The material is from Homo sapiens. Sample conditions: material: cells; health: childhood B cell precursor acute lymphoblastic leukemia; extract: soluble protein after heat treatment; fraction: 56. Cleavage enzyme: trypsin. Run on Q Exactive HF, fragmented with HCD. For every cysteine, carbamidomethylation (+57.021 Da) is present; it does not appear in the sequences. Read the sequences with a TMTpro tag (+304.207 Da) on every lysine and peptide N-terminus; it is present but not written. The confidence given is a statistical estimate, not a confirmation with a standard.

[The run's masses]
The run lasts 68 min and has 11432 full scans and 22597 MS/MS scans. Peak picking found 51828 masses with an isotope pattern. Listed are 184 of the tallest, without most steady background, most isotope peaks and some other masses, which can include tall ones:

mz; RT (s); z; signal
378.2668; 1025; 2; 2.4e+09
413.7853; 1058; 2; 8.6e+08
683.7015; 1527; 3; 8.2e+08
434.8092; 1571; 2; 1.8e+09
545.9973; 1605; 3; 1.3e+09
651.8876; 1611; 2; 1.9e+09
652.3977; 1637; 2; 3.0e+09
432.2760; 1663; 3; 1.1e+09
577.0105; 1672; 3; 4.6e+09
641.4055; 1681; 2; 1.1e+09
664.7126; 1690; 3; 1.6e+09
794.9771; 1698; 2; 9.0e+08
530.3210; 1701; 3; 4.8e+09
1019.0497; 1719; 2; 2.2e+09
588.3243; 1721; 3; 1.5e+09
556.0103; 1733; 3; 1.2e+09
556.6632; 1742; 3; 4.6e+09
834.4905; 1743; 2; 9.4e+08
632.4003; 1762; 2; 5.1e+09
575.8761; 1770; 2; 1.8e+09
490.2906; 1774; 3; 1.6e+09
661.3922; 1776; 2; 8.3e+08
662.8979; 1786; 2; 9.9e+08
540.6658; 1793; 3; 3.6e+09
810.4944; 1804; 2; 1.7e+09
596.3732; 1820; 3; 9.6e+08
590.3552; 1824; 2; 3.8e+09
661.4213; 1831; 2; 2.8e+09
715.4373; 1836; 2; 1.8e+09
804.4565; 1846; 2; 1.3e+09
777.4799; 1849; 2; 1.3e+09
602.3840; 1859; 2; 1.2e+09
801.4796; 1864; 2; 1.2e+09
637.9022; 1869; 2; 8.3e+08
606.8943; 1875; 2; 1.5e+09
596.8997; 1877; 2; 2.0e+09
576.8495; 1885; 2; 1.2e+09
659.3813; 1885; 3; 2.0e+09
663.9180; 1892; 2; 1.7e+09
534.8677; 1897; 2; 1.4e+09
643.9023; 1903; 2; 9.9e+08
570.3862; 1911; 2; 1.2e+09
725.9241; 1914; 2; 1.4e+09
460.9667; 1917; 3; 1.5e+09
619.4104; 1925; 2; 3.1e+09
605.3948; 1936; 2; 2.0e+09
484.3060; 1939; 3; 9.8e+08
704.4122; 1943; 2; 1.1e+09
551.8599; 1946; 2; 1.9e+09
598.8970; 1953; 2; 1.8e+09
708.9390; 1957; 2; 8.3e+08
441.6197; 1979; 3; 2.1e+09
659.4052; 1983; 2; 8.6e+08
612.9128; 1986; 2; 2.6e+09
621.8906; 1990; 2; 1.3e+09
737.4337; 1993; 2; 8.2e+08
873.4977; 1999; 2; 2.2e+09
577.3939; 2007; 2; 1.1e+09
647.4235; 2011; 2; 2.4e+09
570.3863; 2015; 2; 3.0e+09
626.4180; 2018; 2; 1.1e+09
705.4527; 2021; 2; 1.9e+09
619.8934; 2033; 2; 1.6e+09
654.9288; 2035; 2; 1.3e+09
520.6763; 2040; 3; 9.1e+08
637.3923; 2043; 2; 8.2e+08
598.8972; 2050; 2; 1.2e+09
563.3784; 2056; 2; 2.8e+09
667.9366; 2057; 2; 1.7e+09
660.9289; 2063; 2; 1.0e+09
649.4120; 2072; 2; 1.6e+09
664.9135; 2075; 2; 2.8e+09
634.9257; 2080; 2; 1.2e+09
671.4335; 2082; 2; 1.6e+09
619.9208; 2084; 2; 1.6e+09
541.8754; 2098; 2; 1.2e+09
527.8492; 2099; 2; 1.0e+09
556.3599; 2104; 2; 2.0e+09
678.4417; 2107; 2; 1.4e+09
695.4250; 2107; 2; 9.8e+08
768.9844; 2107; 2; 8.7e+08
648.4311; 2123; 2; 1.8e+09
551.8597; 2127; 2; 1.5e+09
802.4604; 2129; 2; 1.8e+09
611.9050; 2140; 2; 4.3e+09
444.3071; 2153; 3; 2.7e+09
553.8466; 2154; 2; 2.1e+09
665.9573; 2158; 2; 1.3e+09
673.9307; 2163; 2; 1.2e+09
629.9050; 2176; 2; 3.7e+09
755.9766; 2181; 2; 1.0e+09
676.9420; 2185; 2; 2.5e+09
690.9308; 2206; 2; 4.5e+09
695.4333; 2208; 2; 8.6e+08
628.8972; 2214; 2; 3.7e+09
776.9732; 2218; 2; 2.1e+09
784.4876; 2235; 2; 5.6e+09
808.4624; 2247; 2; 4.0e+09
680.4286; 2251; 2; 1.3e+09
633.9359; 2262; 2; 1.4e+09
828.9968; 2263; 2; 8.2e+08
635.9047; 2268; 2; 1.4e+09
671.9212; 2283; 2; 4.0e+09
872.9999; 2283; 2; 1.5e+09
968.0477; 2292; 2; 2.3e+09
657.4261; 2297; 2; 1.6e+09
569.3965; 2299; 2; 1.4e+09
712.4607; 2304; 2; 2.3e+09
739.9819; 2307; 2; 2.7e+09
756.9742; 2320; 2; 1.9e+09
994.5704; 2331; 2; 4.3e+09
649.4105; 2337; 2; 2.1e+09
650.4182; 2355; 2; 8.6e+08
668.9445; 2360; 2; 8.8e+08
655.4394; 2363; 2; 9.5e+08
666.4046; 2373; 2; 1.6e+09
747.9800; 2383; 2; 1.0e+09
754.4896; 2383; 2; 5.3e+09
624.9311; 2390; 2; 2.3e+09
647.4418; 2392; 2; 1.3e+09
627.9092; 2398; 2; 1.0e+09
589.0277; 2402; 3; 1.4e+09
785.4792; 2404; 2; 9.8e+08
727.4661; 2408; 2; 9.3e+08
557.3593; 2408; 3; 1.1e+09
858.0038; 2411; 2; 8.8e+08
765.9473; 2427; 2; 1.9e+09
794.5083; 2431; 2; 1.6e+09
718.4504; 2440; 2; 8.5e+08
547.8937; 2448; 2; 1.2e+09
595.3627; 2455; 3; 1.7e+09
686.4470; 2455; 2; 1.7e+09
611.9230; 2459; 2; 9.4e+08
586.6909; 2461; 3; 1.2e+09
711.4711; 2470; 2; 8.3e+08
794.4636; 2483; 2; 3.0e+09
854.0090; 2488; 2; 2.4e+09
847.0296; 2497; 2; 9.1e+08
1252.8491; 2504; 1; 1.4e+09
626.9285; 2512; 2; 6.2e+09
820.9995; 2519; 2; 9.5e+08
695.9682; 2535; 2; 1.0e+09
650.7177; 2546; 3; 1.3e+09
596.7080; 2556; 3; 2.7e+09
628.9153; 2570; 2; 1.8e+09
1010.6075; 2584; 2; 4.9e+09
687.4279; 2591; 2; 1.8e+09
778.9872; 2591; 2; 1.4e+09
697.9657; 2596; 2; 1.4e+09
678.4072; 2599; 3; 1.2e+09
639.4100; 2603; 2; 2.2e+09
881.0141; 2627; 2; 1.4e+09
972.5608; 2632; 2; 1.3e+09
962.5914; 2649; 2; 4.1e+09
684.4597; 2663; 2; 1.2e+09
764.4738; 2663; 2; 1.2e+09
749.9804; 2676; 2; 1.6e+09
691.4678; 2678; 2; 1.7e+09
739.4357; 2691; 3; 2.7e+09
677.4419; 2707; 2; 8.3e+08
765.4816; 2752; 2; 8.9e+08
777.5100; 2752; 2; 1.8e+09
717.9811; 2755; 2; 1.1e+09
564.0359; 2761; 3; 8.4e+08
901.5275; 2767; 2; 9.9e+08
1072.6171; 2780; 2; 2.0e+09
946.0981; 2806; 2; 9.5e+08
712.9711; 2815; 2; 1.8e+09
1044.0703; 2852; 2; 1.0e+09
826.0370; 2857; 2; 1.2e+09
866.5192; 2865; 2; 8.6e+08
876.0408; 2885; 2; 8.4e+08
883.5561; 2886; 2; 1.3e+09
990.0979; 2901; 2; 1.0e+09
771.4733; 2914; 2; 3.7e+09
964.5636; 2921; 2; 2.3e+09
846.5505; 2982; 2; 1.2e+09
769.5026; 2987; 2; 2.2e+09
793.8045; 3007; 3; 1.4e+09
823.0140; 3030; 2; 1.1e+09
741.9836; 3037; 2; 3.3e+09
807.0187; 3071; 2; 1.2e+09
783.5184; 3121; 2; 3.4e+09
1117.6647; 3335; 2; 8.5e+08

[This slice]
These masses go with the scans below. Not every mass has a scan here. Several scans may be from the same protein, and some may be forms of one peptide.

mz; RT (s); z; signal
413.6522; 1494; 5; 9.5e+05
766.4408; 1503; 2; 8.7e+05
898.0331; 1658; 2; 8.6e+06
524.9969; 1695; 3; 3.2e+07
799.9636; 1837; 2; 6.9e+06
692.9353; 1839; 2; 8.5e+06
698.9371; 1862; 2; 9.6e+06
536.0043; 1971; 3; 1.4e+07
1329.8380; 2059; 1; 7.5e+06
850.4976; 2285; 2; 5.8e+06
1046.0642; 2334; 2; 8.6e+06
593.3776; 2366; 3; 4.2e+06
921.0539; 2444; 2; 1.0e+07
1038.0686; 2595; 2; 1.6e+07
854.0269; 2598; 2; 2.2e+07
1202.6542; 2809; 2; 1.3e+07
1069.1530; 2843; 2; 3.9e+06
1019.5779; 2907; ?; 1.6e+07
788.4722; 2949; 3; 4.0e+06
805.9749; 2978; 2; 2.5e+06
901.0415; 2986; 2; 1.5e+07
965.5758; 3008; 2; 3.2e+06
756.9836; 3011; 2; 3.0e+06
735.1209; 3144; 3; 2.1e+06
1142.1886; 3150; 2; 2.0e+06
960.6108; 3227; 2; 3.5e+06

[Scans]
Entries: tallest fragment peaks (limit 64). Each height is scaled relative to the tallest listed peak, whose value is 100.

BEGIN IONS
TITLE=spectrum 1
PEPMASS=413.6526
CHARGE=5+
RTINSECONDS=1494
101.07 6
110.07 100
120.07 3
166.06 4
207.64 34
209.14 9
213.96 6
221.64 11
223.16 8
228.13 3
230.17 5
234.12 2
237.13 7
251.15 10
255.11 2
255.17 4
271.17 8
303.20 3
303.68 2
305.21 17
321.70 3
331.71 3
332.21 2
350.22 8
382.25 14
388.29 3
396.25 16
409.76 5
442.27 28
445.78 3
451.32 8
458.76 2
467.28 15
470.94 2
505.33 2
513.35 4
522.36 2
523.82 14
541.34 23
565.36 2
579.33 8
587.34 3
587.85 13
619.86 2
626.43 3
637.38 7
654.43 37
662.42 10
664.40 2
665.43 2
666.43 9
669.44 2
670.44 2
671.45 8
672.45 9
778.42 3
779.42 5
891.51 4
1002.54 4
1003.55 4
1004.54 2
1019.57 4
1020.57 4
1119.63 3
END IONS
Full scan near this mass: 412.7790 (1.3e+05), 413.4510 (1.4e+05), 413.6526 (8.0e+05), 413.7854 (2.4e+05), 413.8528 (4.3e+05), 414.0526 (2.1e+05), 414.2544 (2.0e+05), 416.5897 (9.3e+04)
Best candidate: HVLHVQLN[Deamidated]RPNK, confident
Source protein: Delta(3,5)-Delta(2,4)-dienoyl-CoA isomerase, mitochondrial (ECH1, Q13011)
Assignments: 110.07 immonium H | 654.43 b(3) | 442.27 b(1) | 541.34 b(2) | 305.21 whole tag | 396.25 b(4)++ | 467.28 y(5)++ | 523.82 y(6)++ | 587.85 y(7)++ | 221.64 b(1)++ | 662.42 y(3) | 251.15 LH internal | 209.14 HV-CO internal | 271.17 b(2)++ | 223.16 LH-CO internal | 350.22 VLH internal | 451.32 y(1) | 579.33 y(7)-NH3++ | 637.38 y(8)++ | 237.13 HV internal | 101.07 immonium Q | 409.76 y(4)++ | 513.35 a(2) | 626.43 a(3) | 228.13 VQ internal | 331.71 y(3)++ | 445.78 b(5)++ | 470.94 y(9)+++ | 458.76 y(5)-NH3++ | 565.36 y(2)

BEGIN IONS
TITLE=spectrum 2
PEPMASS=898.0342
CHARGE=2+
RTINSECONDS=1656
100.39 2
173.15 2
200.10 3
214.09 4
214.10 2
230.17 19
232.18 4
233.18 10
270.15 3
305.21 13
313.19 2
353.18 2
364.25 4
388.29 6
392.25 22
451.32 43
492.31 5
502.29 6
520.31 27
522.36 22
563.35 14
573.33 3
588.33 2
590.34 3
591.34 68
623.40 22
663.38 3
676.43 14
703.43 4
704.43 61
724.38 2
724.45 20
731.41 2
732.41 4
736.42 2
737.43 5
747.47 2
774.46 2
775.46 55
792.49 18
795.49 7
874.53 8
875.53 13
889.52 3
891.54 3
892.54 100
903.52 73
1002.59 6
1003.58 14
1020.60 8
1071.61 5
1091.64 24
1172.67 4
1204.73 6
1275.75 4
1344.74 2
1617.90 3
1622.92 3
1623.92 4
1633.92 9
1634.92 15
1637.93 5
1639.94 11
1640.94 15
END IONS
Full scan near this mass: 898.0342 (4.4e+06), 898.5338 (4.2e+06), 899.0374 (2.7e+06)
Best candidate: SQAIAQPATTAK, confident
Source protein: Alpha-ketoglutarate-dependent dioxygenase alkB homolog 3 (ALKBH3, Q96Q83)
Assignments: 892.54 y(6) | 903.52 b(6) | 591.34 b(3) | 704.43 b(4) | 775.46 b(5) | 451.32 y(1) | 520.31 b(2) | 1091.64 y(8) | 392.25 b(1) | 522.36 y(2) | 623.40 y(3) | 724.45 y(4) | 563.35 a(3) | 1003.58 y(7)-NH3 | 676.43 a(4) | 875.53 a(6) | 305.21 whole tag | 874.53 y(6)-H2O | 1020.60 y(7) | 795.49 y(5) | 502.29 b(2)-H2O | 1002.59 y(7)-H2O | 1204.73 y(9) | 1071.61 b(8) | 492.31 a(2) | 1172.67 b(9) | 364.25 a(1) | 270.15 PAT internal | 889.52 parent-NH3++ | 200.10 QA internal | 573.33 b(3)-H2O | 1344.74 b(11) | 747.47 a(5) | 313.19 QAI internal

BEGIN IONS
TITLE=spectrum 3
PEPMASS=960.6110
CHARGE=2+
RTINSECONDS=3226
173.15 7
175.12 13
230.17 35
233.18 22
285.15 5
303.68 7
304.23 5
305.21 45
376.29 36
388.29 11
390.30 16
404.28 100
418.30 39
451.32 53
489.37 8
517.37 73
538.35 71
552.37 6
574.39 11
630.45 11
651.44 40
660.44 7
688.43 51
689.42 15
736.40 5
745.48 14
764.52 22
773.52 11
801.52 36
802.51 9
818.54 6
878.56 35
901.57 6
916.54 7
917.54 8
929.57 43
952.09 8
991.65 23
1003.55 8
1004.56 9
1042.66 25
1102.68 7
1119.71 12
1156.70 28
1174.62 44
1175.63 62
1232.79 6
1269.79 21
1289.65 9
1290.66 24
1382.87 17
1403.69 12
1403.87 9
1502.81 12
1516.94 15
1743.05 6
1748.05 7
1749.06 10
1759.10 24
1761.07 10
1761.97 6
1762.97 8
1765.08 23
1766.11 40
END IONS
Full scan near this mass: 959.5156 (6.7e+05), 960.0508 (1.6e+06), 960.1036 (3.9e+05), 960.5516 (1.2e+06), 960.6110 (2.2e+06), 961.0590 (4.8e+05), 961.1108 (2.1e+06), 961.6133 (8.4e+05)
Best candidate: VLGNLQLNLLSK, confident
Source protein: Exocyst complex component 7 (EXOC7, Q9UPT5)
Assignments: 404.28 b(1) | 517.37 b(2) | 538.35 y(2) | 451.32 y(1) | 688.43 b(4) | 305.21 whole tag | 929.57 b(6) | 651.44 y(3) | 376.29 a(1) | 801.52 b(5) | 878.56 y(5) | 1156.70 b(8) | 1042.66 b(7) | 991.65 y(6) | 764.52 y(4) | 1269.79 b(9) | 1382.87 b(10) | 1516.94 y(11) | 1119.71 y(7) | 773.52 a(5) | 574.39 b(3) | 1403.87 y(10) | 489.37 a(2) | 952.09 parent-NH3++ | 660.44 a(4) | 1102.68 y(7)-NH3 | 1232.79 y(8) | 901.57 a(6) | 285.15 LGN internal

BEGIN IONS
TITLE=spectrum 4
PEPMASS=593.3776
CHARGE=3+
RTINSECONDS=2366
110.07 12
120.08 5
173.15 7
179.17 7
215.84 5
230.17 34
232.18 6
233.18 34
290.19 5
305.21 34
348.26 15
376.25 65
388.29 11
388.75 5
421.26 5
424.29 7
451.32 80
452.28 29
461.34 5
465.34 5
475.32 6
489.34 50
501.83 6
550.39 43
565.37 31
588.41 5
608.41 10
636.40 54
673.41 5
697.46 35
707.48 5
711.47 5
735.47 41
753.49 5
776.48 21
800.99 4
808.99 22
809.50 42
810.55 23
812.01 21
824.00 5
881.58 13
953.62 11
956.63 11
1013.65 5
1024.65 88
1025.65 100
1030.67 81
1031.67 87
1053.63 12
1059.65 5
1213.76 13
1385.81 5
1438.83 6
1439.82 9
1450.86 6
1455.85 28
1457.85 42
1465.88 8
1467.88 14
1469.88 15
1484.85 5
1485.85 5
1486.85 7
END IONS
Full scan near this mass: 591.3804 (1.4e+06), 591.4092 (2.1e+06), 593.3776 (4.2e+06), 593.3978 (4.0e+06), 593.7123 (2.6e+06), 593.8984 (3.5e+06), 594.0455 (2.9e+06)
Best candidate: FIPLARPEVK, confident
Source protein: Deoxynucleoside triphosphate triphosphohydrolase SAMHD1 (SAMHD1, Q9Y3Z3)
Assignments: 451.32 y(1) | 550.39 y(2) | 305.21 whole tag | 565.37 b(2) | 452.28 b(1) | 776.48 y(4) | 1213.76 y(8) | 424.29 a(1) | 501.83 b(6)++ | 120.08 immonium F | 388.75 y(4)++

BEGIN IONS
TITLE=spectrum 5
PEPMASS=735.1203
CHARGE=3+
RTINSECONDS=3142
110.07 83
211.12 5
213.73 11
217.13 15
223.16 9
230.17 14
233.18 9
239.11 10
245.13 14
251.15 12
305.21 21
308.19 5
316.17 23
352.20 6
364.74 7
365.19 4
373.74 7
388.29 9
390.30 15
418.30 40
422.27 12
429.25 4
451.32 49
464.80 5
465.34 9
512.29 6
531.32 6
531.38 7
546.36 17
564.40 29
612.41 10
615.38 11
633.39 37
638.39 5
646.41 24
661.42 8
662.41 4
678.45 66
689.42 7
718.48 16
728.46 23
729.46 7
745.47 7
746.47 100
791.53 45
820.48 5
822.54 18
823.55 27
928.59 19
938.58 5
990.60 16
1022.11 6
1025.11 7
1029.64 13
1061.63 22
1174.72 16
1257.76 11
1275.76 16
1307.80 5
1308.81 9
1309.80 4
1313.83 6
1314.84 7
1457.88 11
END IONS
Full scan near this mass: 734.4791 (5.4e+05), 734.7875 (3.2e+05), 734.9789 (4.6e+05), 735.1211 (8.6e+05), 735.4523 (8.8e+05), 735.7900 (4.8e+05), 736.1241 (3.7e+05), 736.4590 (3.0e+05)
Best candidate: LQSLPFALTHLNLK, confident
Source protein: Protein scribble homolog (SCRIB, Q14160)
Assignments: 746.47 b(4) | 110.07 immonium H | 678.45 y(3) | 451.32 y(1) | 791.53 y(4) | 418.30 b(1) | 633.39 b(3) | 564.40 y(2) | 728.46 b(4)-H2O | 316.17 PFA internal | 1061.63 b(7) | 305.21 whole tag | 928.59 y(5) | 546.36 b(2) | 718.48 a(4) | 1174.72 b(8) | 990.60 b(6) | 1275.76 b(9) | 217.13 PF-CO internal | 390.30 a(1) | 245.13 PF internal | 1029.64 y(6) | 251.15 HL internal | 1257.76 b(9)-H2O | 1457.88 y(10) | 615.38 b(3)-H2O | 239.11 TH internal | 223.16 HL-CO internal | 661.42 y(3)-NH3 | 352.20 LTH internal | 211.12 TH-CO internal | 464.80 y(5)++ | 820.48 b(12)++ | 429.25 LPFA internal | 365.19 HLN internal

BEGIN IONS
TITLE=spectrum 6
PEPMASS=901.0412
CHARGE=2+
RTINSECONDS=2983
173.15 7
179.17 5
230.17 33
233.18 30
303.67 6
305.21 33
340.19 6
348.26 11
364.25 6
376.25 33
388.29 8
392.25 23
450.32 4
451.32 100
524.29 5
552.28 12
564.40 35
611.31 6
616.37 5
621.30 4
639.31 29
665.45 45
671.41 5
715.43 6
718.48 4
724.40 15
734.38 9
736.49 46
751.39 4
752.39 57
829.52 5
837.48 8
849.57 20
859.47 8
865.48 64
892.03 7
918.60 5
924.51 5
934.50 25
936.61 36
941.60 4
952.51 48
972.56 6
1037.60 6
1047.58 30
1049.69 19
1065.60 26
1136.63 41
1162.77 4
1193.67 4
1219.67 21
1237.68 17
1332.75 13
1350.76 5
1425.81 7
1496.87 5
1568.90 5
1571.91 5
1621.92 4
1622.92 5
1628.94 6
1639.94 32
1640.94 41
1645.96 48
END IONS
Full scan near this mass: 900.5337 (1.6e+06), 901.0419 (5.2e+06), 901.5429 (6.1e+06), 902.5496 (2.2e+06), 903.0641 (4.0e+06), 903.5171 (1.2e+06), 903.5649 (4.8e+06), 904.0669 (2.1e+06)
Best candidate: SCSLLSLATIK, confident
Source protein: E3 ubiquitin-protein ligase LRSAM1 (LRSAM1, Q6UWE0)
Assignments: 451.32 y(1) | 865.48 b(5) | 752.39 b(4) | 952.51 b(6) | 736.49 y(4) | 665.45 y(3) | 1136.63 b(8) | 936.61 y(6) | 564.40 y(2) | 305.21 whole tag | 1047.58 b(7)-H2O | 639.31 b(3) | 1065.60 b(7) | 934.50 b(6)-H2O | 392.25 b(1) | 1219.67 b(9)-H2O | 849.57 y(5) | 1049.69 y(7) | 1237.68 b(9) | 724.40 a(4) | 1332.75 b(10)-H2O | 552.28 b(2) | 734.38 b(4)-H2O | 837.48 a(5) | 892.03 parent-H2O++ | 1037.60 a(7) | 611.31 a(3) | 364.25 a(1) | 1350.76 b(10) | 524.29 a(2) | 924.51 a(6) | 918.60 y(6)-H2O | 1162.77 y(8) | 621.30 b(3)-H2O | 718.48 y(4)-H2O

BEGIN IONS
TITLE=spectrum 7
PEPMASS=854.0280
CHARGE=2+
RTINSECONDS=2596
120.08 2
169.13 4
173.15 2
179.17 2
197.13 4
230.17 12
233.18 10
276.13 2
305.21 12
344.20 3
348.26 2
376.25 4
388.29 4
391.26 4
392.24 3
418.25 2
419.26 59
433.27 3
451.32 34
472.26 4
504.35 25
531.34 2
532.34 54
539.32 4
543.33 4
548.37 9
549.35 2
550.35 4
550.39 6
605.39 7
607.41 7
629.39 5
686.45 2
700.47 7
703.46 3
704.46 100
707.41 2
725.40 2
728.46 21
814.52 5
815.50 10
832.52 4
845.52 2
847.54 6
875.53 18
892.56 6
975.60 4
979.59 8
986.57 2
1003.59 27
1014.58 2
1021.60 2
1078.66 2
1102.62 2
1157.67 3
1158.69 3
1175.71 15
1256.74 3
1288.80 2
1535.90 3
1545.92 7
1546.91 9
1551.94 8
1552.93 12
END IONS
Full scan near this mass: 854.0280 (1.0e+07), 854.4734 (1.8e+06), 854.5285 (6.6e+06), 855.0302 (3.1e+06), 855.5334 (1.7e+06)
Best candidate: NLPVFQPGVK, confident
Source protein: Exocyst complex component 7 (EXOC7, Q9UPT5)
Assignments: 704.46 y(4) | 419.26 b(1) | 532.34 b(2) | 451.32 y(1) | 1003.59 b(6) | 504.35 a(2) | 728.46 b(4) | 875.53 b(5) | 1175.71 y(8) | 305.21 whole tag | 815.50 y(5)-NH3 | 979.59 y(6) | 700.47 a(4) | 607.41 y(3) | 550.39 y(2) | 847.54 a(5) | 629.39 b(3) | 391.26 a(1) | 975.60 a(6) | 472.26 PVFQ internal | 197.13 PV internal | 169.13 PV-CO internal | 832.52 y(5) | 1256.74 b(9) | 1157.67 b(8) | 344.20 PVF internal | 1158.69 y(8)-NH3 | 276.13 FQ internal | 1288.80 y(9) | 120.08 immonium F | 845.52 parent-NH3++ | 1078.66 y(7) | 986.57 b(6)-NH3 | 686.45 y(4)-H2O

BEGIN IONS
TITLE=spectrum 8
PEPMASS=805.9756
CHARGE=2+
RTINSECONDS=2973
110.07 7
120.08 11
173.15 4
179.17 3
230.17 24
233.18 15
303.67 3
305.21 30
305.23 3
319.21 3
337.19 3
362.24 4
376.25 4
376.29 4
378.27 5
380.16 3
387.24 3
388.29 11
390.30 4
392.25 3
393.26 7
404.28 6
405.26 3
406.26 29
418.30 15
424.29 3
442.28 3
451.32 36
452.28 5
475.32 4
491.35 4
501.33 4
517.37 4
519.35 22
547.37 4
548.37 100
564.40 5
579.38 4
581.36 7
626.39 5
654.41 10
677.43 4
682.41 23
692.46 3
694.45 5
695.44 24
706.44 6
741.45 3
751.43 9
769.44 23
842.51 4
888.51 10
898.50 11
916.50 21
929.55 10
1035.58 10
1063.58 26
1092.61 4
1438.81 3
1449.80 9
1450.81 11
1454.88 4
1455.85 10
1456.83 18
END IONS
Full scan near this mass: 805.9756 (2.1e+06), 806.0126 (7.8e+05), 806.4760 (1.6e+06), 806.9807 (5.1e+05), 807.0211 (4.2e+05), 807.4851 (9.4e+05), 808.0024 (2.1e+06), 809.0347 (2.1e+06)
Best candidate: TLYSFFPK, confident
Source protein: DNA mismatch repair protein Msh6 (MSH6, P52701)
Assignments: 548.37 y(2) | 451.32 y(1) | 305.21 whole tag | 406.26 b(1) | 1063.58 b(6) | 695.44 y(3) | 769.44 b(4) | 682.41 b(3) | 519.35 b(2) | 916.50 b(5) | 898.50 b(5)-H2O | 120.08 immonium F | 1035.58 a(6) | 888.51 a(5) | 929.55 y(5) | 654.41 a(3) | 751.43 b(4)-H2O | 378.27 a(1) | 842.51 y(4) | 491.35 a(2) | 677.43 y(3)-H2O | 1092.61 y(6) | 501.33 b(2)-H2O | 741.45 a(4)

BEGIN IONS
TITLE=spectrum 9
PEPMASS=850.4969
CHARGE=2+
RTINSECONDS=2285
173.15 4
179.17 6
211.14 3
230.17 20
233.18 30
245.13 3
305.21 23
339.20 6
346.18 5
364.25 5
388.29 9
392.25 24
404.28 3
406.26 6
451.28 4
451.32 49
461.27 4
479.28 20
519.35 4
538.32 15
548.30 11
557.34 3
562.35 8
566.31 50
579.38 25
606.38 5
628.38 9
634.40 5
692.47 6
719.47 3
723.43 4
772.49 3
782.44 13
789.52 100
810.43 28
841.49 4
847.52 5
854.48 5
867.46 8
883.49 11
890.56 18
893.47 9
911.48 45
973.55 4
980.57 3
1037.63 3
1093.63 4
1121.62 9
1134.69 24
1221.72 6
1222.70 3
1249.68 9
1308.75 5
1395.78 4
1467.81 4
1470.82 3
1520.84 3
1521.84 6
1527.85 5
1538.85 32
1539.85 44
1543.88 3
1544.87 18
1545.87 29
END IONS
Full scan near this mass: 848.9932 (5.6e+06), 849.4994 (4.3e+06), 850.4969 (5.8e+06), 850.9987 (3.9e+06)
Best candidate: SSSPFTPLQK, confident
Source protein: U3 small nucleolar RNA-associated protein 25 homolog (UTP25, Q68CQ4)
Assignments: 789.52 y(4) | 566.31 b(3) | 451.32 y(1) | 911.48 b(6) | 810.43 b(5) | 579.38 y(2) | 392.25 b(1) | 1134.69 y(7) | 305.21 whole tag | 479.28 b(2) | 890.56 y(5) | 538.32 a(3) | 782.44 a(5) | 548.30 b(3)-H2O | 883.49 a(6) | 893.47 b(6)-H2O | 1121.62 b(8) | 1249.68 b(9) | 562.35 y(2)-NH3 | 1221.72 y(8) | 692.47 y(3) | 339.20 PLQ internal | 346.18 PFT internal | 1308.75 y(9) | 364.25 a(1) | 841.49 parent-H2O++ | 461.27 b(2)-H2O | 451.28 a(2) | 1093.63 a(8) | 245.13 PF internal | 1037.63 y(6) | 211.14 PL internal | 772.49 y(4)-NH3

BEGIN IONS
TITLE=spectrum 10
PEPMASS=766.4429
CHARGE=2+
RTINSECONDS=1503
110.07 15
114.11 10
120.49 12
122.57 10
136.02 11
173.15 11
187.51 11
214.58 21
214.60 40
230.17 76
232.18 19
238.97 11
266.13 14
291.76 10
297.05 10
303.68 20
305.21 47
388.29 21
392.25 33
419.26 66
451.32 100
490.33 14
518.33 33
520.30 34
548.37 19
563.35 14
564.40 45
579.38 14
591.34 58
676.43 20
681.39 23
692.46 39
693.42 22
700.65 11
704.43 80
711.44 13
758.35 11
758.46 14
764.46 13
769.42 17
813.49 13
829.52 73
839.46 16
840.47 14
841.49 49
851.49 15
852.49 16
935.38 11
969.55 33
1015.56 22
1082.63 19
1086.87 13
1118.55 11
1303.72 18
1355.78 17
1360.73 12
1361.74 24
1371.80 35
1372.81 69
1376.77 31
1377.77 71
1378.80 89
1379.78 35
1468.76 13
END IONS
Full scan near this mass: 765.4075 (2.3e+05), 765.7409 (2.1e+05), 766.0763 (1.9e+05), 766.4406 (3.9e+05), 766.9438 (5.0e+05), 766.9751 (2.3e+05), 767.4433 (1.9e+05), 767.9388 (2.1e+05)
Best candidate: NVYSANQK, confident
Source protein: Perilipin-2 (PLIN2, Q99541)
Assignments: 451.32 y(1) | 419.26 b(1) | 305.21 whole tag | 518.33 b(2) | 681.39 b(3) | 693.42 y(3) | 852.49 y(5) 13C | 839.46 b(5) | 851.49 y(5) | 490.33 a(2) | 579.38 y(2) | 764.46 y(4)
Further peaks fit a co-eluting peptide: SQAIHQLK, charge 2, m/z 766.97; its peaks: 520.30 b(2) | 564.40 y(2) | 591.34 b(3) | 692.46 y(3) | 704.43 b(4) | 829.52 y(4) | 841.49 b(5) | 969.55 b(6) | 1082.63 b(7)

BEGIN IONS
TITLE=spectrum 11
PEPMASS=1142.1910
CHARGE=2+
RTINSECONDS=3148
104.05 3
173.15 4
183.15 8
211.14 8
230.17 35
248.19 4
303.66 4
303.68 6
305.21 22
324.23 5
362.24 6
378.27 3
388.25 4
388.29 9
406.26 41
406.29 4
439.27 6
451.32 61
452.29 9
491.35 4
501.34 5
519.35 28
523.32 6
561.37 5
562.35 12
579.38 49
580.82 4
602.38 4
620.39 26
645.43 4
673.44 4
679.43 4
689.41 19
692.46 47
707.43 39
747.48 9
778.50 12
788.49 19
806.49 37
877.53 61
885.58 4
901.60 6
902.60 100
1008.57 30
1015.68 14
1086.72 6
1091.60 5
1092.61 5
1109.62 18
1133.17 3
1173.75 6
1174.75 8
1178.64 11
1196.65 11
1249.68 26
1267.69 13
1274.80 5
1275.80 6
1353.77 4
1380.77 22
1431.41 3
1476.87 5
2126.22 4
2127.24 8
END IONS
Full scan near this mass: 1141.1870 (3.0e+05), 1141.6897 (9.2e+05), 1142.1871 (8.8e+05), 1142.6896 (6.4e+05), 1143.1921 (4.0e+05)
Best candidate: TITSVAMTSALPIIQK picked at isotope +1, confident
Source protein: Perilipin-2 (PLIN2, Q99541)
Assignments: 902.60 y(5) | 877.53 b(6) | 451.32 y(1) | 579.38 y(2) | 692.46 y(3) | 406.26 b(1) | 707.43 b(4) | 806.49 b(5) | 1008.57 b(7) | 519.35 b(2) | 1249.68 b(10)-H2O | 620.39 b(3) | 305.21 whole tag | 1380.77 b(11) | 689.41 b(4)-H2O | 788.49 y(12)++ | 1109.62 b(8) | 1015.68 y(6) | 1267.69 b(10) | 562.35 y(2)-NH3 | 778.50 a(5) | 1178.64 b(9)-H2O | 1196.65 b(9) | 452.29 PIIQ internal | 211.14 LP internal | 183.15 LP-CO internal | 1174.75 y(8) 13C | 1275.80 y(9) 13C | 1086.72 y(7) | 1173.75 y(8) | 561.37 y(2)-H2O | 501.34 b(2)-H2O | 1476.87 y(11) | 324.23 LPI internal | 1274.80 y(9) | 1092.61 b(8)-H2O 13C | 1091.60 b(8)-H2O | 491.35 a(2) | 885.58 y(5)-NH3 | 602.38 b(3)-H2O | 679.43 a(4) | 378.27 a(1) | 1133.17 parent-NH3++ | 104.05 immonium M

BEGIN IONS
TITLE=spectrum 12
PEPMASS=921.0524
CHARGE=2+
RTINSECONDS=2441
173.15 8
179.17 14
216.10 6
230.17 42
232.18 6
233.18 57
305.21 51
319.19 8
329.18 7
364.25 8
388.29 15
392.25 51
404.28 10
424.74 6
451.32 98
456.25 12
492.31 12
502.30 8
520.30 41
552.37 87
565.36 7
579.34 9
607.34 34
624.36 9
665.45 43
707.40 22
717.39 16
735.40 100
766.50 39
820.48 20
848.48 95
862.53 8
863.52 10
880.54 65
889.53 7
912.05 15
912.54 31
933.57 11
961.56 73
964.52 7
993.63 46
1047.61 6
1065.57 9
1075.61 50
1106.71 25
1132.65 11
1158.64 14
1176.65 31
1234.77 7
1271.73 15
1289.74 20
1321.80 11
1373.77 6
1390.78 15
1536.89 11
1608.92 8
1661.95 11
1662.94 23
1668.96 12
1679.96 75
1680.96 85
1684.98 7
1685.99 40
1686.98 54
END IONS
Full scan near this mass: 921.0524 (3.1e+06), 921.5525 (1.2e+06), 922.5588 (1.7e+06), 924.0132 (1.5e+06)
Best candidate: SQSQLLNTLTK, confident
Source protein: U3 small nucleolar RNA-associated protein 25 homolog (UTP25, Q68CQ4)
Assignments: 735.40 b(4) | 451.32 y(1) | 848.48 b(5) | 552.37 y(2) | 961.56 b(6) | 880.54 y(5) | 392.25 b(1) | 305.21 whole tag | 1075.61 b(7) | 993.63 y(6) | 665.45 y(3) | 520.30 b(2) | 766.50 y(4) | 607.34 b(3) | 912.54 parent-NH3++ | 1176.65 b(8) | 1106.71 y(7) | 707.40 a(4) | 820.48 a(5) | 1289.74 b(9) | 717.39 b(4)-H2O | 1390.78 b(10) | 1271.73 b(9)-H2O | 912.05 parent-H2O++ | 1158.64 b(8)-H2O | 492.31 a(2) | 933.57 a(6) | 1321.80 y(9) | 863.52 y(5)-NH3 | 579.34 a(3) | 862.53 y(5)-H2O | 364.25 a(1) | 502.30 b(2)-H2O | 329.18 SQL internal | 1234.77 y(8) | 1047.61 a(7) | 1373.77 b(10)-NH3 | 216.10 QS internal

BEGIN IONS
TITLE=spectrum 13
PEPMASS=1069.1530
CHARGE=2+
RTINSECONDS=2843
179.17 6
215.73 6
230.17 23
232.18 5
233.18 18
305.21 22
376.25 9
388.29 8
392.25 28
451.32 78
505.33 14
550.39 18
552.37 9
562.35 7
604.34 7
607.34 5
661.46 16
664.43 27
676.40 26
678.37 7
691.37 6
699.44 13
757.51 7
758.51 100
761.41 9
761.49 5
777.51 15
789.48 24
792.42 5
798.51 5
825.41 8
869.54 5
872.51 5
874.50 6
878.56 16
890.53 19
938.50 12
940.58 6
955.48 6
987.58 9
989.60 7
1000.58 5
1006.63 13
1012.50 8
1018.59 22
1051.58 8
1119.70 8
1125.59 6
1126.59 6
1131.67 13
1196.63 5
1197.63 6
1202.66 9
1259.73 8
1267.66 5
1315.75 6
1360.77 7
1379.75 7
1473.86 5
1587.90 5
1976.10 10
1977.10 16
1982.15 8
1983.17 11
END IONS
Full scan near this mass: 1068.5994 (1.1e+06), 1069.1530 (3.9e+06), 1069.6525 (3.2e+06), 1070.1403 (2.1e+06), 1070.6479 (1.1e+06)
Best candidate: SIGNLTQLQTLNVK, fairly confident
Source protein: E3 ubiquitin-protein ligase LRSAM1 (LRSAM1, Q6UWE0)
Assignments: 451.32 y(1) | 392.25 b(1) | 664.43 y(3) | 676.40 b(4) | 789.48 b(5) | 1018.59 b(7) | 305.21 whole tag | 890.53 b(6) | 550.39 y(2) | 878.56 y(5) | 777.51 y(4) | 505.33 b(2) | 1131.67 b(8) | 1006.63 y(6) | 1259.73 b(9) | 1119.70 y(7) | 1360.77 b(10) | 989.60 y(6)-NH3 | 562.35 b(3) | 761.49 a(5) | 872.51 b(6)-H2O | 1473.86 b(11) | 1000.58 b(7)-H2O | 1587.90 b(12)

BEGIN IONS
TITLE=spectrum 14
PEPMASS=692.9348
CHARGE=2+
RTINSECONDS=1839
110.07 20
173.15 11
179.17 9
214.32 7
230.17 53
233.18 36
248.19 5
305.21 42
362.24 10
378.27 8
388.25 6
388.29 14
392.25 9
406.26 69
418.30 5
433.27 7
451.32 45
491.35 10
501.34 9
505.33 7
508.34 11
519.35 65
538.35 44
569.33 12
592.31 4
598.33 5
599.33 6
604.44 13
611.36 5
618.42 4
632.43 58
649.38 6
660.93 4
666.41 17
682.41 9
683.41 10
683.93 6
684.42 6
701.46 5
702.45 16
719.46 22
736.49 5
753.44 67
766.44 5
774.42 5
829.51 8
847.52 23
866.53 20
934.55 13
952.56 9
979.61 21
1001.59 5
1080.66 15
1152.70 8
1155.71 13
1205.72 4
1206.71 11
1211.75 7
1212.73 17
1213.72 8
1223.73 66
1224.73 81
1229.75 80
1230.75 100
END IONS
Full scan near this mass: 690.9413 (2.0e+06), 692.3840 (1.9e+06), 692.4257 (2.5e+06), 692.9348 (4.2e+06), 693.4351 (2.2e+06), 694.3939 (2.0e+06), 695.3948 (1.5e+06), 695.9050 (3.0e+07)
Best candidate: TLISQSK, fairly confident
Source protein: Mitogen-activated protein kinase kinase kinase 4 (MAP3K4, Q9Y6R4)
Assignments: 406.26 b(1) | 753.44 y(4) | 519.35 b(2) | 632.43 b(3) | 451.32 y(1) | 538.35 y(2) | 305.21 whole tag | 847.52 b(5) | 719.46 b(4) | 979.61 y(6) | 866.53 y(5) | 666.41 y(3) | 934.55 b(6) | 604.44 a(3) | 491.35 a(2) | 501.34 b(2)-H2O | 829.51 b(5)-H2O | 378.27 a(1) | 684.42 parent-NH3++ | 649.38 y(3)-NH3 | 683.93 parent-H2O++ | 701.46 b(4)-H2O

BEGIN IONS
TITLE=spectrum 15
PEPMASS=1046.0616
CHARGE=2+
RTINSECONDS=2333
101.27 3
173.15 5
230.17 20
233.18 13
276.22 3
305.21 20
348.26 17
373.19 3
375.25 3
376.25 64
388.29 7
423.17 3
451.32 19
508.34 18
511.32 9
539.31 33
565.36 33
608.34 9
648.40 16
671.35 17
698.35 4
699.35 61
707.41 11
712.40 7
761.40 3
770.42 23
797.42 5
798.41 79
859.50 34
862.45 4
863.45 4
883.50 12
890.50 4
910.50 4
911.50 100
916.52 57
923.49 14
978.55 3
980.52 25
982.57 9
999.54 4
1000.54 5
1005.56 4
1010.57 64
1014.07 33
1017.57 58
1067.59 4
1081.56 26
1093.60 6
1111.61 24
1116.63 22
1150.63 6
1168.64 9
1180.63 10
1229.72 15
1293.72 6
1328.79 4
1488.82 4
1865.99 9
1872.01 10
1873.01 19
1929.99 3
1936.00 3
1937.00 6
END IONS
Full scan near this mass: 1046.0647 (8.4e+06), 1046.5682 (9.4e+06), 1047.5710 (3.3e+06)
Best candidate: AYCVLVTGPNM[Oxidation]GGK, confident
Source protein: DNA mismatch repair protein Msh6 (MSH6, P52701)
Assignments: 911.50 b(5) | 798.41 b(4) | 1010.57 b(6) | 376.25 b(1) | 699.35 b(3) | 1017.57 y(8)-CH4SO | 916.52 y(7)-CH4SO | 859.50 y(6)-CH4SO | 1014.07 parent-CH4SO++ | 539.31 b(2) | 565.36 y(3) | 1081.56 y(8) | 980.52 y(7) | 1111.61 b(7) | 770.42 a(4) | 1116.63 y(9)-CH4SO | 305.21 whole tag | 451.32 y(1) | 508.34 y(2) | 348.26 a(1) | 671.35 a(3) | 648.40 y(4)-CH4SO | 1229.72 y(10)-CH4SO | 923.49 y(6) | 883.50 a(5) | 1180.63 y(9) | 511.32 a(2) | 982.57 a(6) | 1168.64 b(8) | 712.40 y(4) | 1093.60 b(7)-H2O | 1150.63 b(8)-H2O | 1293.72 y(10) | 1328.79 y(11)-CH4SO | 1488.82 y(12)-CH4SO | 423.17 YCV internal | 373.19 CVL internal

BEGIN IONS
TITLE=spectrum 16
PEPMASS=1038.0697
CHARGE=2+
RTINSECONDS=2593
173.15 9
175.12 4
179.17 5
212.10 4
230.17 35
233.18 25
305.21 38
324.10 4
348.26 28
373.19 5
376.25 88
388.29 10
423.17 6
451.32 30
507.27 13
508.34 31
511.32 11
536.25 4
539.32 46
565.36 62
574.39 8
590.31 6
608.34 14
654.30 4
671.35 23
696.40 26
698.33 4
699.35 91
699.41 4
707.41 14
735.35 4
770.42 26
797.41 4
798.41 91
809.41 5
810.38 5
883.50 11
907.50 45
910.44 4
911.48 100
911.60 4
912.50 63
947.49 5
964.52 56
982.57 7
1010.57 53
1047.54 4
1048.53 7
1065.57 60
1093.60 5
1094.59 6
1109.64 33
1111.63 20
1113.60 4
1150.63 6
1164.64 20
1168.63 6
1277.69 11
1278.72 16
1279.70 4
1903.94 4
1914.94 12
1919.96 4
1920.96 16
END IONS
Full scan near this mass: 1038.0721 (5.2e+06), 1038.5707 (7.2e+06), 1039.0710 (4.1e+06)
Relative to scan 15, this peptide measures about 15.98 Da lighter. Recurring here: scan 15's b(2), b(3), b(4), b(6), b(8), y(1), y(2) and y(3). Moved by the same mass: that scan's y(4) to 696.40, y(6) to 907.50, y(7) to 964.52, y(8) to 1065.57, y(9) to 1164.64.
Best candidate: AYCVLVTGPNMGGK, confident
Source protein: DNA mismatch repair protein Msh6 (MSH6, P52701)
Assignments: 699.35 b(3) | 798.41 b(4) | 376.25 b(1) | 565.36 y(3) | 1065.57 y(8) | 964.52 y(7) | 1010.57 b(6) | 539.32 b(2) | 907.50 y(6) | 305.21 whole tag | 508.34 y(2) | 451.32 y(1) | 348.26 a(1) | 696.40 y(4) | 770.42 a(4) | 671.35 a(3) | 1164.64 y(9) | 511.32 a(2) | 982.57 a(6) | 1168.63 b(8) | 423.17 YCV internal | 1150.63 b(8)-H2O | 373.19 CVL internal | 1093.60 b(7)-H2O | 947.49 y(7)-NH3 | 324.10 YC internal | 212.10 PN internal

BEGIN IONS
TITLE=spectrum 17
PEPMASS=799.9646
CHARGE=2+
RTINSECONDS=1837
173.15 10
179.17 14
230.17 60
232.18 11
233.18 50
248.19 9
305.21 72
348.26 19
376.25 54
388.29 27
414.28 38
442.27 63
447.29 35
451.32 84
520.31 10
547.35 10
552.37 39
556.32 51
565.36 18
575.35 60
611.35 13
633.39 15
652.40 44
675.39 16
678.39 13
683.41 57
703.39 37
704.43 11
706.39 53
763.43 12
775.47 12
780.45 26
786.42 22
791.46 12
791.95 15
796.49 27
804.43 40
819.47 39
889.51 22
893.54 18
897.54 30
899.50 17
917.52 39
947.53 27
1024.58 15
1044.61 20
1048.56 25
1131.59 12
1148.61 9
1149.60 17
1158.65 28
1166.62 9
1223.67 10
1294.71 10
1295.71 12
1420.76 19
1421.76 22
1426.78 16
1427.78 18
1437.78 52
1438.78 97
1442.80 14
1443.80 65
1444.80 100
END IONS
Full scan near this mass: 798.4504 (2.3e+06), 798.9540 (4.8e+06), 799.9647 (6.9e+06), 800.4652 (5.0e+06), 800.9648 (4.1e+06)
Best candidate: AAQMLQSNK, confident
Source protein: U3 small nucleolar RNA-associated protein 25 homolog (UTP25, Q68CQ4)
Assignments: 451.32 y(1) | 305.21 whole tag | 575.35 b(3) | 376.25 b(1) | 706.39 b(4) | 652.40 y(3) | 819.47 b(5) | 447.29 b(2) | 947.53 b(6) | 780.45 y(4) | 348.26 a(1) | 893.54 y(5) | 565.36 y(2) | 1024.58 y(6) | 678.39 a(4) | 763.43 y(4)-NH3 | 1223.67 y(8) | 547.35 a(3) | 1148.61 b(8)

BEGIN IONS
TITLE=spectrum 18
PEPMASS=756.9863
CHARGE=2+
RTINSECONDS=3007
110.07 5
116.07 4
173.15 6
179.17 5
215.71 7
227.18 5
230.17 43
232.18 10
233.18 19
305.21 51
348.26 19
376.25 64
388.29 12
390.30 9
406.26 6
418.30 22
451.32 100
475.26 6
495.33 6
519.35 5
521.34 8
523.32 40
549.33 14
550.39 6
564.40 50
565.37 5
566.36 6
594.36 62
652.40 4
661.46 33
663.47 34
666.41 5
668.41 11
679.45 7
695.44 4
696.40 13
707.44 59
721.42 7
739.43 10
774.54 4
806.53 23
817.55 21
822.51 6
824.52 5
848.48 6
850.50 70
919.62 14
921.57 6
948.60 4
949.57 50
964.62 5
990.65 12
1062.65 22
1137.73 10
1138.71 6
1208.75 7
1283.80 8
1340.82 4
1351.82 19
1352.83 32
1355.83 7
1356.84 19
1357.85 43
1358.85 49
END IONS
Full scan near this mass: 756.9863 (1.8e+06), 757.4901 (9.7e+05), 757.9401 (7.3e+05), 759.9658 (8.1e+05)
Best candidate: IFSSLPLK, confident
Source protein: Retroelement silencing factor 1 (RESF1, Q9HCM1)
Assignments: 451.32 y(1) | 305.21 whole tag | 949.57 b(6) | 564.40 y(2) | 661.46 y(3) | 418.30 b(1) | 1062.65 b(7) | 739.43 b(4) | 390.30 a(1) | 721.42 b(4)-H2O | 921.57 a(6) | 565.37 b(2) | 774.54 y(4) | 652.40 b(3) | 948.60 y(6)

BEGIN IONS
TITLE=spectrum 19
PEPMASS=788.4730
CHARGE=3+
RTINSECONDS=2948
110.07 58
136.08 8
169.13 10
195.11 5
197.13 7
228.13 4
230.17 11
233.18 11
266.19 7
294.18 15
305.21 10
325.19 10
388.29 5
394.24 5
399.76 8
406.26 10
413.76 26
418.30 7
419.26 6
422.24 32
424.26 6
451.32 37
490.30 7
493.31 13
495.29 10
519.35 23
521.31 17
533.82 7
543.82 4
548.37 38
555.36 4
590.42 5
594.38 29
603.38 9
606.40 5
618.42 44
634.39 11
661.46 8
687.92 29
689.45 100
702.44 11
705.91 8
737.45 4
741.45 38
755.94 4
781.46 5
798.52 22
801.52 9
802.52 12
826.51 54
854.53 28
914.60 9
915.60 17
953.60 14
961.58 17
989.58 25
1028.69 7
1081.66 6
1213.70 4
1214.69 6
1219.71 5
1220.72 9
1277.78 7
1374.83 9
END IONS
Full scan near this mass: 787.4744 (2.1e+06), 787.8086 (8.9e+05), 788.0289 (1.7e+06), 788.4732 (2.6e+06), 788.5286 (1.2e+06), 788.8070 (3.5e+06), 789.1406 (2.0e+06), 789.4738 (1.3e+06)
Best candidate: TLVAHYPPVQVLFE[Methyl]K, fairly confident
Source protein: DNA mismatch repair protein Msh6 (MSH6, P52701)
Assignments: 689.45 b(4) | 110.07 immonium H | 826.51 b(5) | 618.42 b(3) | 741.45 y(3) | 451.32 y(1) | 422.24 PPVQ internal | 594.38 y(2) | 687.92 y(9)++ | 854.53 y(4) | 413.76 b(5)++ | 989.58 b(6) | 519.35 b(2) | 798.52 a(5) | 961.58 a(6) | 521.31 PPVQV internal | 294.18 PPV internal | 953.60 y(5) | 634.39 PPVQVL internal | 406.26 b(1) | 325.19 PVQ internal | 495.29 b(6)++ | 169.13 PV-CO internal | 305.21 whole tag | 1374.83 y(9) | 705.91 b(10)++ | 136.08 immonium Y | 661.46 a(4) | 1277.78 y(8) | 197.13 PV internal | 419.26 y(4)-NH3++ | 1081.66 y(6) | 424.26 PVQV internal | 195.11 PP internal | 590.42 a(3) | 543.82 b(7)++ | 228.13 VQ internal

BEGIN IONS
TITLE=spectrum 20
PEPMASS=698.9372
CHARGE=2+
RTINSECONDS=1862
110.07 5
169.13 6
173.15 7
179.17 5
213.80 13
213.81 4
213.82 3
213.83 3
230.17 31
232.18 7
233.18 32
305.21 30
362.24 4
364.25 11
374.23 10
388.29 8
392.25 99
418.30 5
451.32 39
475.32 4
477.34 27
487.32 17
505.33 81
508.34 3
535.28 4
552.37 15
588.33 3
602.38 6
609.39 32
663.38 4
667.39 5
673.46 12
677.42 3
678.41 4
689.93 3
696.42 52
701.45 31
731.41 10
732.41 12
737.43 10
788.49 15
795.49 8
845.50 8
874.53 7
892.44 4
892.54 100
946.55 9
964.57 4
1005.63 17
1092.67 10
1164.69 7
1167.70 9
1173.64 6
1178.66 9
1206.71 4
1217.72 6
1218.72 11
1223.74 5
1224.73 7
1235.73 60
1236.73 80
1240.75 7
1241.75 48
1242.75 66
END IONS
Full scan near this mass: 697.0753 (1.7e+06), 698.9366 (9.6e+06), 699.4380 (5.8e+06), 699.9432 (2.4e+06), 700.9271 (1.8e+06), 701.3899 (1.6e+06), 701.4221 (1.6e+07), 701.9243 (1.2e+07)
Best candidate: SLPVSGTK, confident
Source protein: Myocardin-related transcription factor A (MRTFA, Q969V6)
Assignments: 892.54 y(6) | 392.25 b(1) | 505.33 b(2) | 696.42 y(4) | 451.32 y(1) | 609.39 y(3) | 701.45 b(4) | 305.21 whole tag | 477.34 a(2) | 487.32 b(2)-H2O | 1005.63 y(7) | 788.49 b(5) | 552.37 y(2) | 673.46 a(4) | 364.25 a(1) | 946.55 b(7) | 795.49 y(5) | 845.50 b(6) | 874.53 y(6)-H2O | 602.38 b(3) | 678.41 y(4)-H2O | 689.93 parent-H2O++

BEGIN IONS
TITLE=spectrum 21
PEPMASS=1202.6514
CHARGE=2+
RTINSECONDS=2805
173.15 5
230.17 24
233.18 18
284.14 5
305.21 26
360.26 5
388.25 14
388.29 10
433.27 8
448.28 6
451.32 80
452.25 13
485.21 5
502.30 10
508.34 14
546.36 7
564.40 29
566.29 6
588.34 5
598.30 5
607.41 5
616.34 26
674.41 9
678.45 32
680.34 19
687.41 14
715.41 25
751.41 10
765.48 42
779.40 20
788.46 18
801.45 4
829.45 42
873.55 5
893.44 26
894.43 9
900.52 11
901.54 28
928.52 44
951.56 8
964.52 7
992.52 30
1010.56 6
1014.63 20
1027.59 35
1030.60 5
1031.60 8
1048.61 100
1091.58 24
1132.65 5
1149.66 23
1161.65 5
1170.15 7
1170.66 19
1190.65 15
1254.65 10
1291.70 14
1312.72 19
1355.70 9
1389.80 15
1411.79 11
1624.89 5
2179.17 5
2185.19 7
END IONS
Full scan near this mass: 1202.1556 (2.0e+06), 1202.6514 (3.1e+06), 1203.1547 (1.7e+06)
Best candidate: M[Oxidation]NNVNVVYTPWSNLK picked at isotope +1, confident
Source protein: Coiled-coil domain-containing protein 25 (CCDC25, Q86WR0)
Assignments: 1048.61 y(6) | 451.32 y(1) | 928.52 b(6)-CH4SO | 829.45 b(5)-CH4SO | 765.48 y(4) | 1027.59 b(7)-CH4SO | 678.45 y(3) | 992.52 b(6) | 564.40 y(2) | 616.34 b(3)-CH4SO | 893.44 b(5) | 305.21 whole tag | 715.41 b(4)-CH4SO | 1091.58 b(7) | 1149.66 y(7) | 779.40 b(4) | 1170.66 parent-CH4SO++ 13C | 1312.72 y(8) | 680.34 b(3) | 1190.65 b(8)-CH4SO | 1291.70 b(9)-CH4SO | 452.25 b(1) | 1411.79 y(9) | 502.30 b(2)-CH4SO | 1254.65 b(8) | 751.41 a(4) | 1355.70 b(9) | 951.56 y(5) | 964.52 a(6) | 1170.15 parent-CH4SO++ | 566.29 b(2) | 284.14 PW internal | 1030.60 y(6)-H2O | 598.30 PWSNL internal | 1624.89 y(11)

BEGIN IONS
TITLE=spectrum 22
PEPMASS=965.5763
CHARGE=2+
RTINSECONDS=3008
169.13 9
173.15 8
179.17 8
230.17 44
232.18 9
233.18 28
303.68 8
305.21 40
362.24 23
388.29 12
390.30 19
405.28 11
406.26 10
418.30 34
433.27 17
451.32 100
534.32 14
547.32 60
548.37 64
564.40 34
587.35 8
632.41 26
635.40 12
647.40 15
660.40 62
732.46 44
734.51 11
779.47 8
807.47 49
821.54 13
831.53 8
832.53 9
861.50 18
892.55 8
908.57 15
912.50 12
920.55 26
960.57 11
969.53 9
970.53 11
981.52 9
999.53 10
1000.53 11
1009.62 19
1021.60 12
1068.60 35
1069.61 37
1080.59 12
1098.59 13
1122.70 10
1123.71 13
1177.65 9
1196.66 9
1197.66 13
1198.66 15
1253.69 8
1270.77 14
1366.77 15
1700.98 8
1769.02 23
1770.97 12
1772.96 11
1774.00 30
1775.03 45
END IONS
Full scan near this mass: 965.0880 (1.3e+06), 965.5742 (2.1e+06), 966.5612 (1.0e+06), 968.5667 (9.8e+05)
Best candidate: GANIFLTSSGLIK picked at isotope +1, leaning
Source protein: Mitogen-activated protein kinase kinase kinase 4 (MAP3K4, Q9Y6R4), if the peptide is right
Assignments: 451.32 y(1) | 660.40 b(4) | 547.32 b(3) | 807.47 b(5) | 305.21 whole tag | 564.40 y(2) | 920.55 b(6) | 632.41 a(4) | 362.24 b(1) | 1009.62 y(7) | 433.27 b(2) | 908.57 y(6) | 821.54 y(5) | 1123.71 y(8) 13C | 1021.60 b(7) | 734.51 y(4) | 405.28 a(2) | 1122.70 y(8) | 1177.65 b(9)-H2O | 779.47 a(5) | 892.55 a(6)

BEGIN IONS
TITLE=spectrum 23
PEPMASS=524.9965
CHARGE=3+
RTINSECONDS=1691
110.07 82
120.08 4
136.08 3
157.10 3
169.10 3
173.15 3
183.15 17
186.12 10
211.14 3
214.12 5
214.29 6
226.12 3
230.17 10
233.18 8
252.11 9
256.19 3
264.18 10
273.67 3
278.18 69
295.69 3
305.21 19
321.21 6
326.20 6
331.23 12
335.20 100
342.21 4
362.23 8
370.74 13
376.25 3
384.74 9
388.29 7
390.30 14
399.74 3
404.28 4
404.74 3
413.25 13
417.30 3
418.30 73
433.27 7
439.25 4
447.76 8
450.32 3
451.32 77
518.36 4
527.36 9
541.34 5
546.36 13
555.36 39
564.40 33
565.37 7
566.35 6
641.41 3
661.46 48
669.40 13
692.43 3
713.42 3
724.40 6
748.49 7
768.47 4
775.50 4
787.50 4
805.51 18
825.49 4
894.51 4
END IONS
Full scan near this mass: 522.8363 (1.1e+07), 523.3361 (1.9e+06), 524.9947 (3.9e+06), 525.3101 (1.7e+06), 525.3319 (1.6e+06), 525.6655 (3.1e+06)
Best candidate: IHNVGSPLK, confident
Source protein: DNA mismatch repair protein Msh6 (MSH6, P52701)
Assignments: 335.20 b(3)++ | 110.07 immonium H | 451.32 y(1) | 418.30 b(1) | 278.18 b(2)++ | 661.46 y(3) | 555.36 b(2) | 564.40 y(2) | 305.21 whole tag | 805.51 y(5) | 183.15 PL-CO internal | 390.30 a(1) | 669.40 b(3) | 413.25 b(5)++ | 331.23 y(3)++ | 186.12 NV-CO internal | 252.11 HN internal | 527.36 a(2) | 384.74 b(4)++ | 447.76 b(6)-H2O++ | 748.49 y(4) | 326.20 b(3)-H2O++ | 214.12 NV internal | 825.49 b(5) | 787.50 y(5)-H2O | 768.47 b(4) | 894.51 b(6)-H2O | 157.10 VG internal | 641.41 a(3) | 404.74 b(5)-NH3++ | 211.14 PL internal

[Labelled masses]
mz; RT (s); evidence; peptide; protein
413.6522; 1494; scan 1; HVLHVQLN[Deamidated]RPNK; ECH1
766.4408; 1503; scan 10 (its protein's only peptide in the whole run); NVYSANQK; PLIN2 (rests on one peptide)
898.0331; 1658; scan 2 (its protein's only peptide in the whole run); SQAIAQPATTAK; ALKBH3 (rests on one peptide)
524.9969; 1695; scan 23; IHNVGSPLK; MSH6
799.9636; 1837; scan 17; AAQMLQSNK; UTP25
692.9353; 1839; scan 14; TLISQSK; MAP3K4
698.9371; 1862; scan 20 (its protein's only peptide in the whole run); SLPVSGTK; MRTFA (rests on one peptide)
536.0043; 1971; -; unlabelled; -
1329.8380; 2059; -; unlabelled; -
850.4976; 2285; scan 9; SSSPFTPLQK; UTP25
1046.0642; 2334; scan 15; AYCVLVTGPNM[Oxidation]GGK; MSH6
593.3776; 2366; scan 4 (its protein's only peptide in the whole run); FIPLARPEVK; SAMHD1 (rests on one peptide)
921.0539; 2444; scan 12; SQSQLLNTLTK; UTP25
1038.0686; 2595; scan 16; AYCVLVTGPNMGGK; MSH6
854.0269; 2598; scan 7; NLPVFQPGVK; EXOC7
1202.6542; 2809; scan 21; M[Oxidation]NNVNVVYTPWSNLK picked at isotope +1; CCDC25
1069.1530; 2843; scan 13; SIGNLTQLQTLNVK; LRSAM1
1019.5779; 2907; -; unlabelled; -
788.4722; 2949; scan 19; TLVAHYPPVQVLFE[Methyl]K; MSH6
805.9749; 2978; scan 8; TLYSFFPK; MSH6
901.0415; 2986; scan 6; SCSLLSLATIK; LRSAM1
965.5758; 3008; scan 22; GANIFLTSSGLIK picked at isotope +1 (uncertain); MAP3K4, if the peptide is right
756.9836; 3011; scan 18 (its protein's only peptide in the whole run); IFSSLPLK; RESF1 (rests on one peptide)
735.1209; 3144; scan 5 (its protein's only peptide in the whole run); LQSLPFALTHLNLK; SCRIB (rests on one peptide)
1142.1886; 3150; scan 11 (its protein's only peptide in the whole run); TITSVAMTSALPIIQK picked at isotope +1; PLIN2 (rests on one peptide)
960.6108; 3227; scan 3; VLGNLQLNLLSK; EXOC7

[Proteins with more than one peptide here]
- Scans 3 and 7: 2 peptides of Exocyst complex component 7 (EXOC7, Q9UPT5). These scans cover residues 552-563 and 634-643 of its 735 residues.
- Scans 6 and 13: 2 peptides of E3 ubiquitin-protein ligase LRSAM1 (LRSAM1, Q6UWE0). These scans cover residues 74-84 and 122-135 of its 723 residues.
- Scans 8, 15, 16, 19 and 23: 4 peptides of DNA mismatch repair protein Msh6 (MSH6, P52701). These scans cover residues 6-13, 584-598, 825-833 and 1127-1140 of its 1360 residues.
- Scans 9, 12 and 17: 3 peptides of U3 small nucleolar RNA-associated protein 25 homolog (UTP25, Q68CQ4). These scans cover residues 8-18, 271-280 and 738-746 of its 756 residues.
- Scans 10 and 11: 2 peptides of Perilipin-2 (PLIN2, Q99541). These scans cover residues 56-71 and 266-273 of its 437 residues.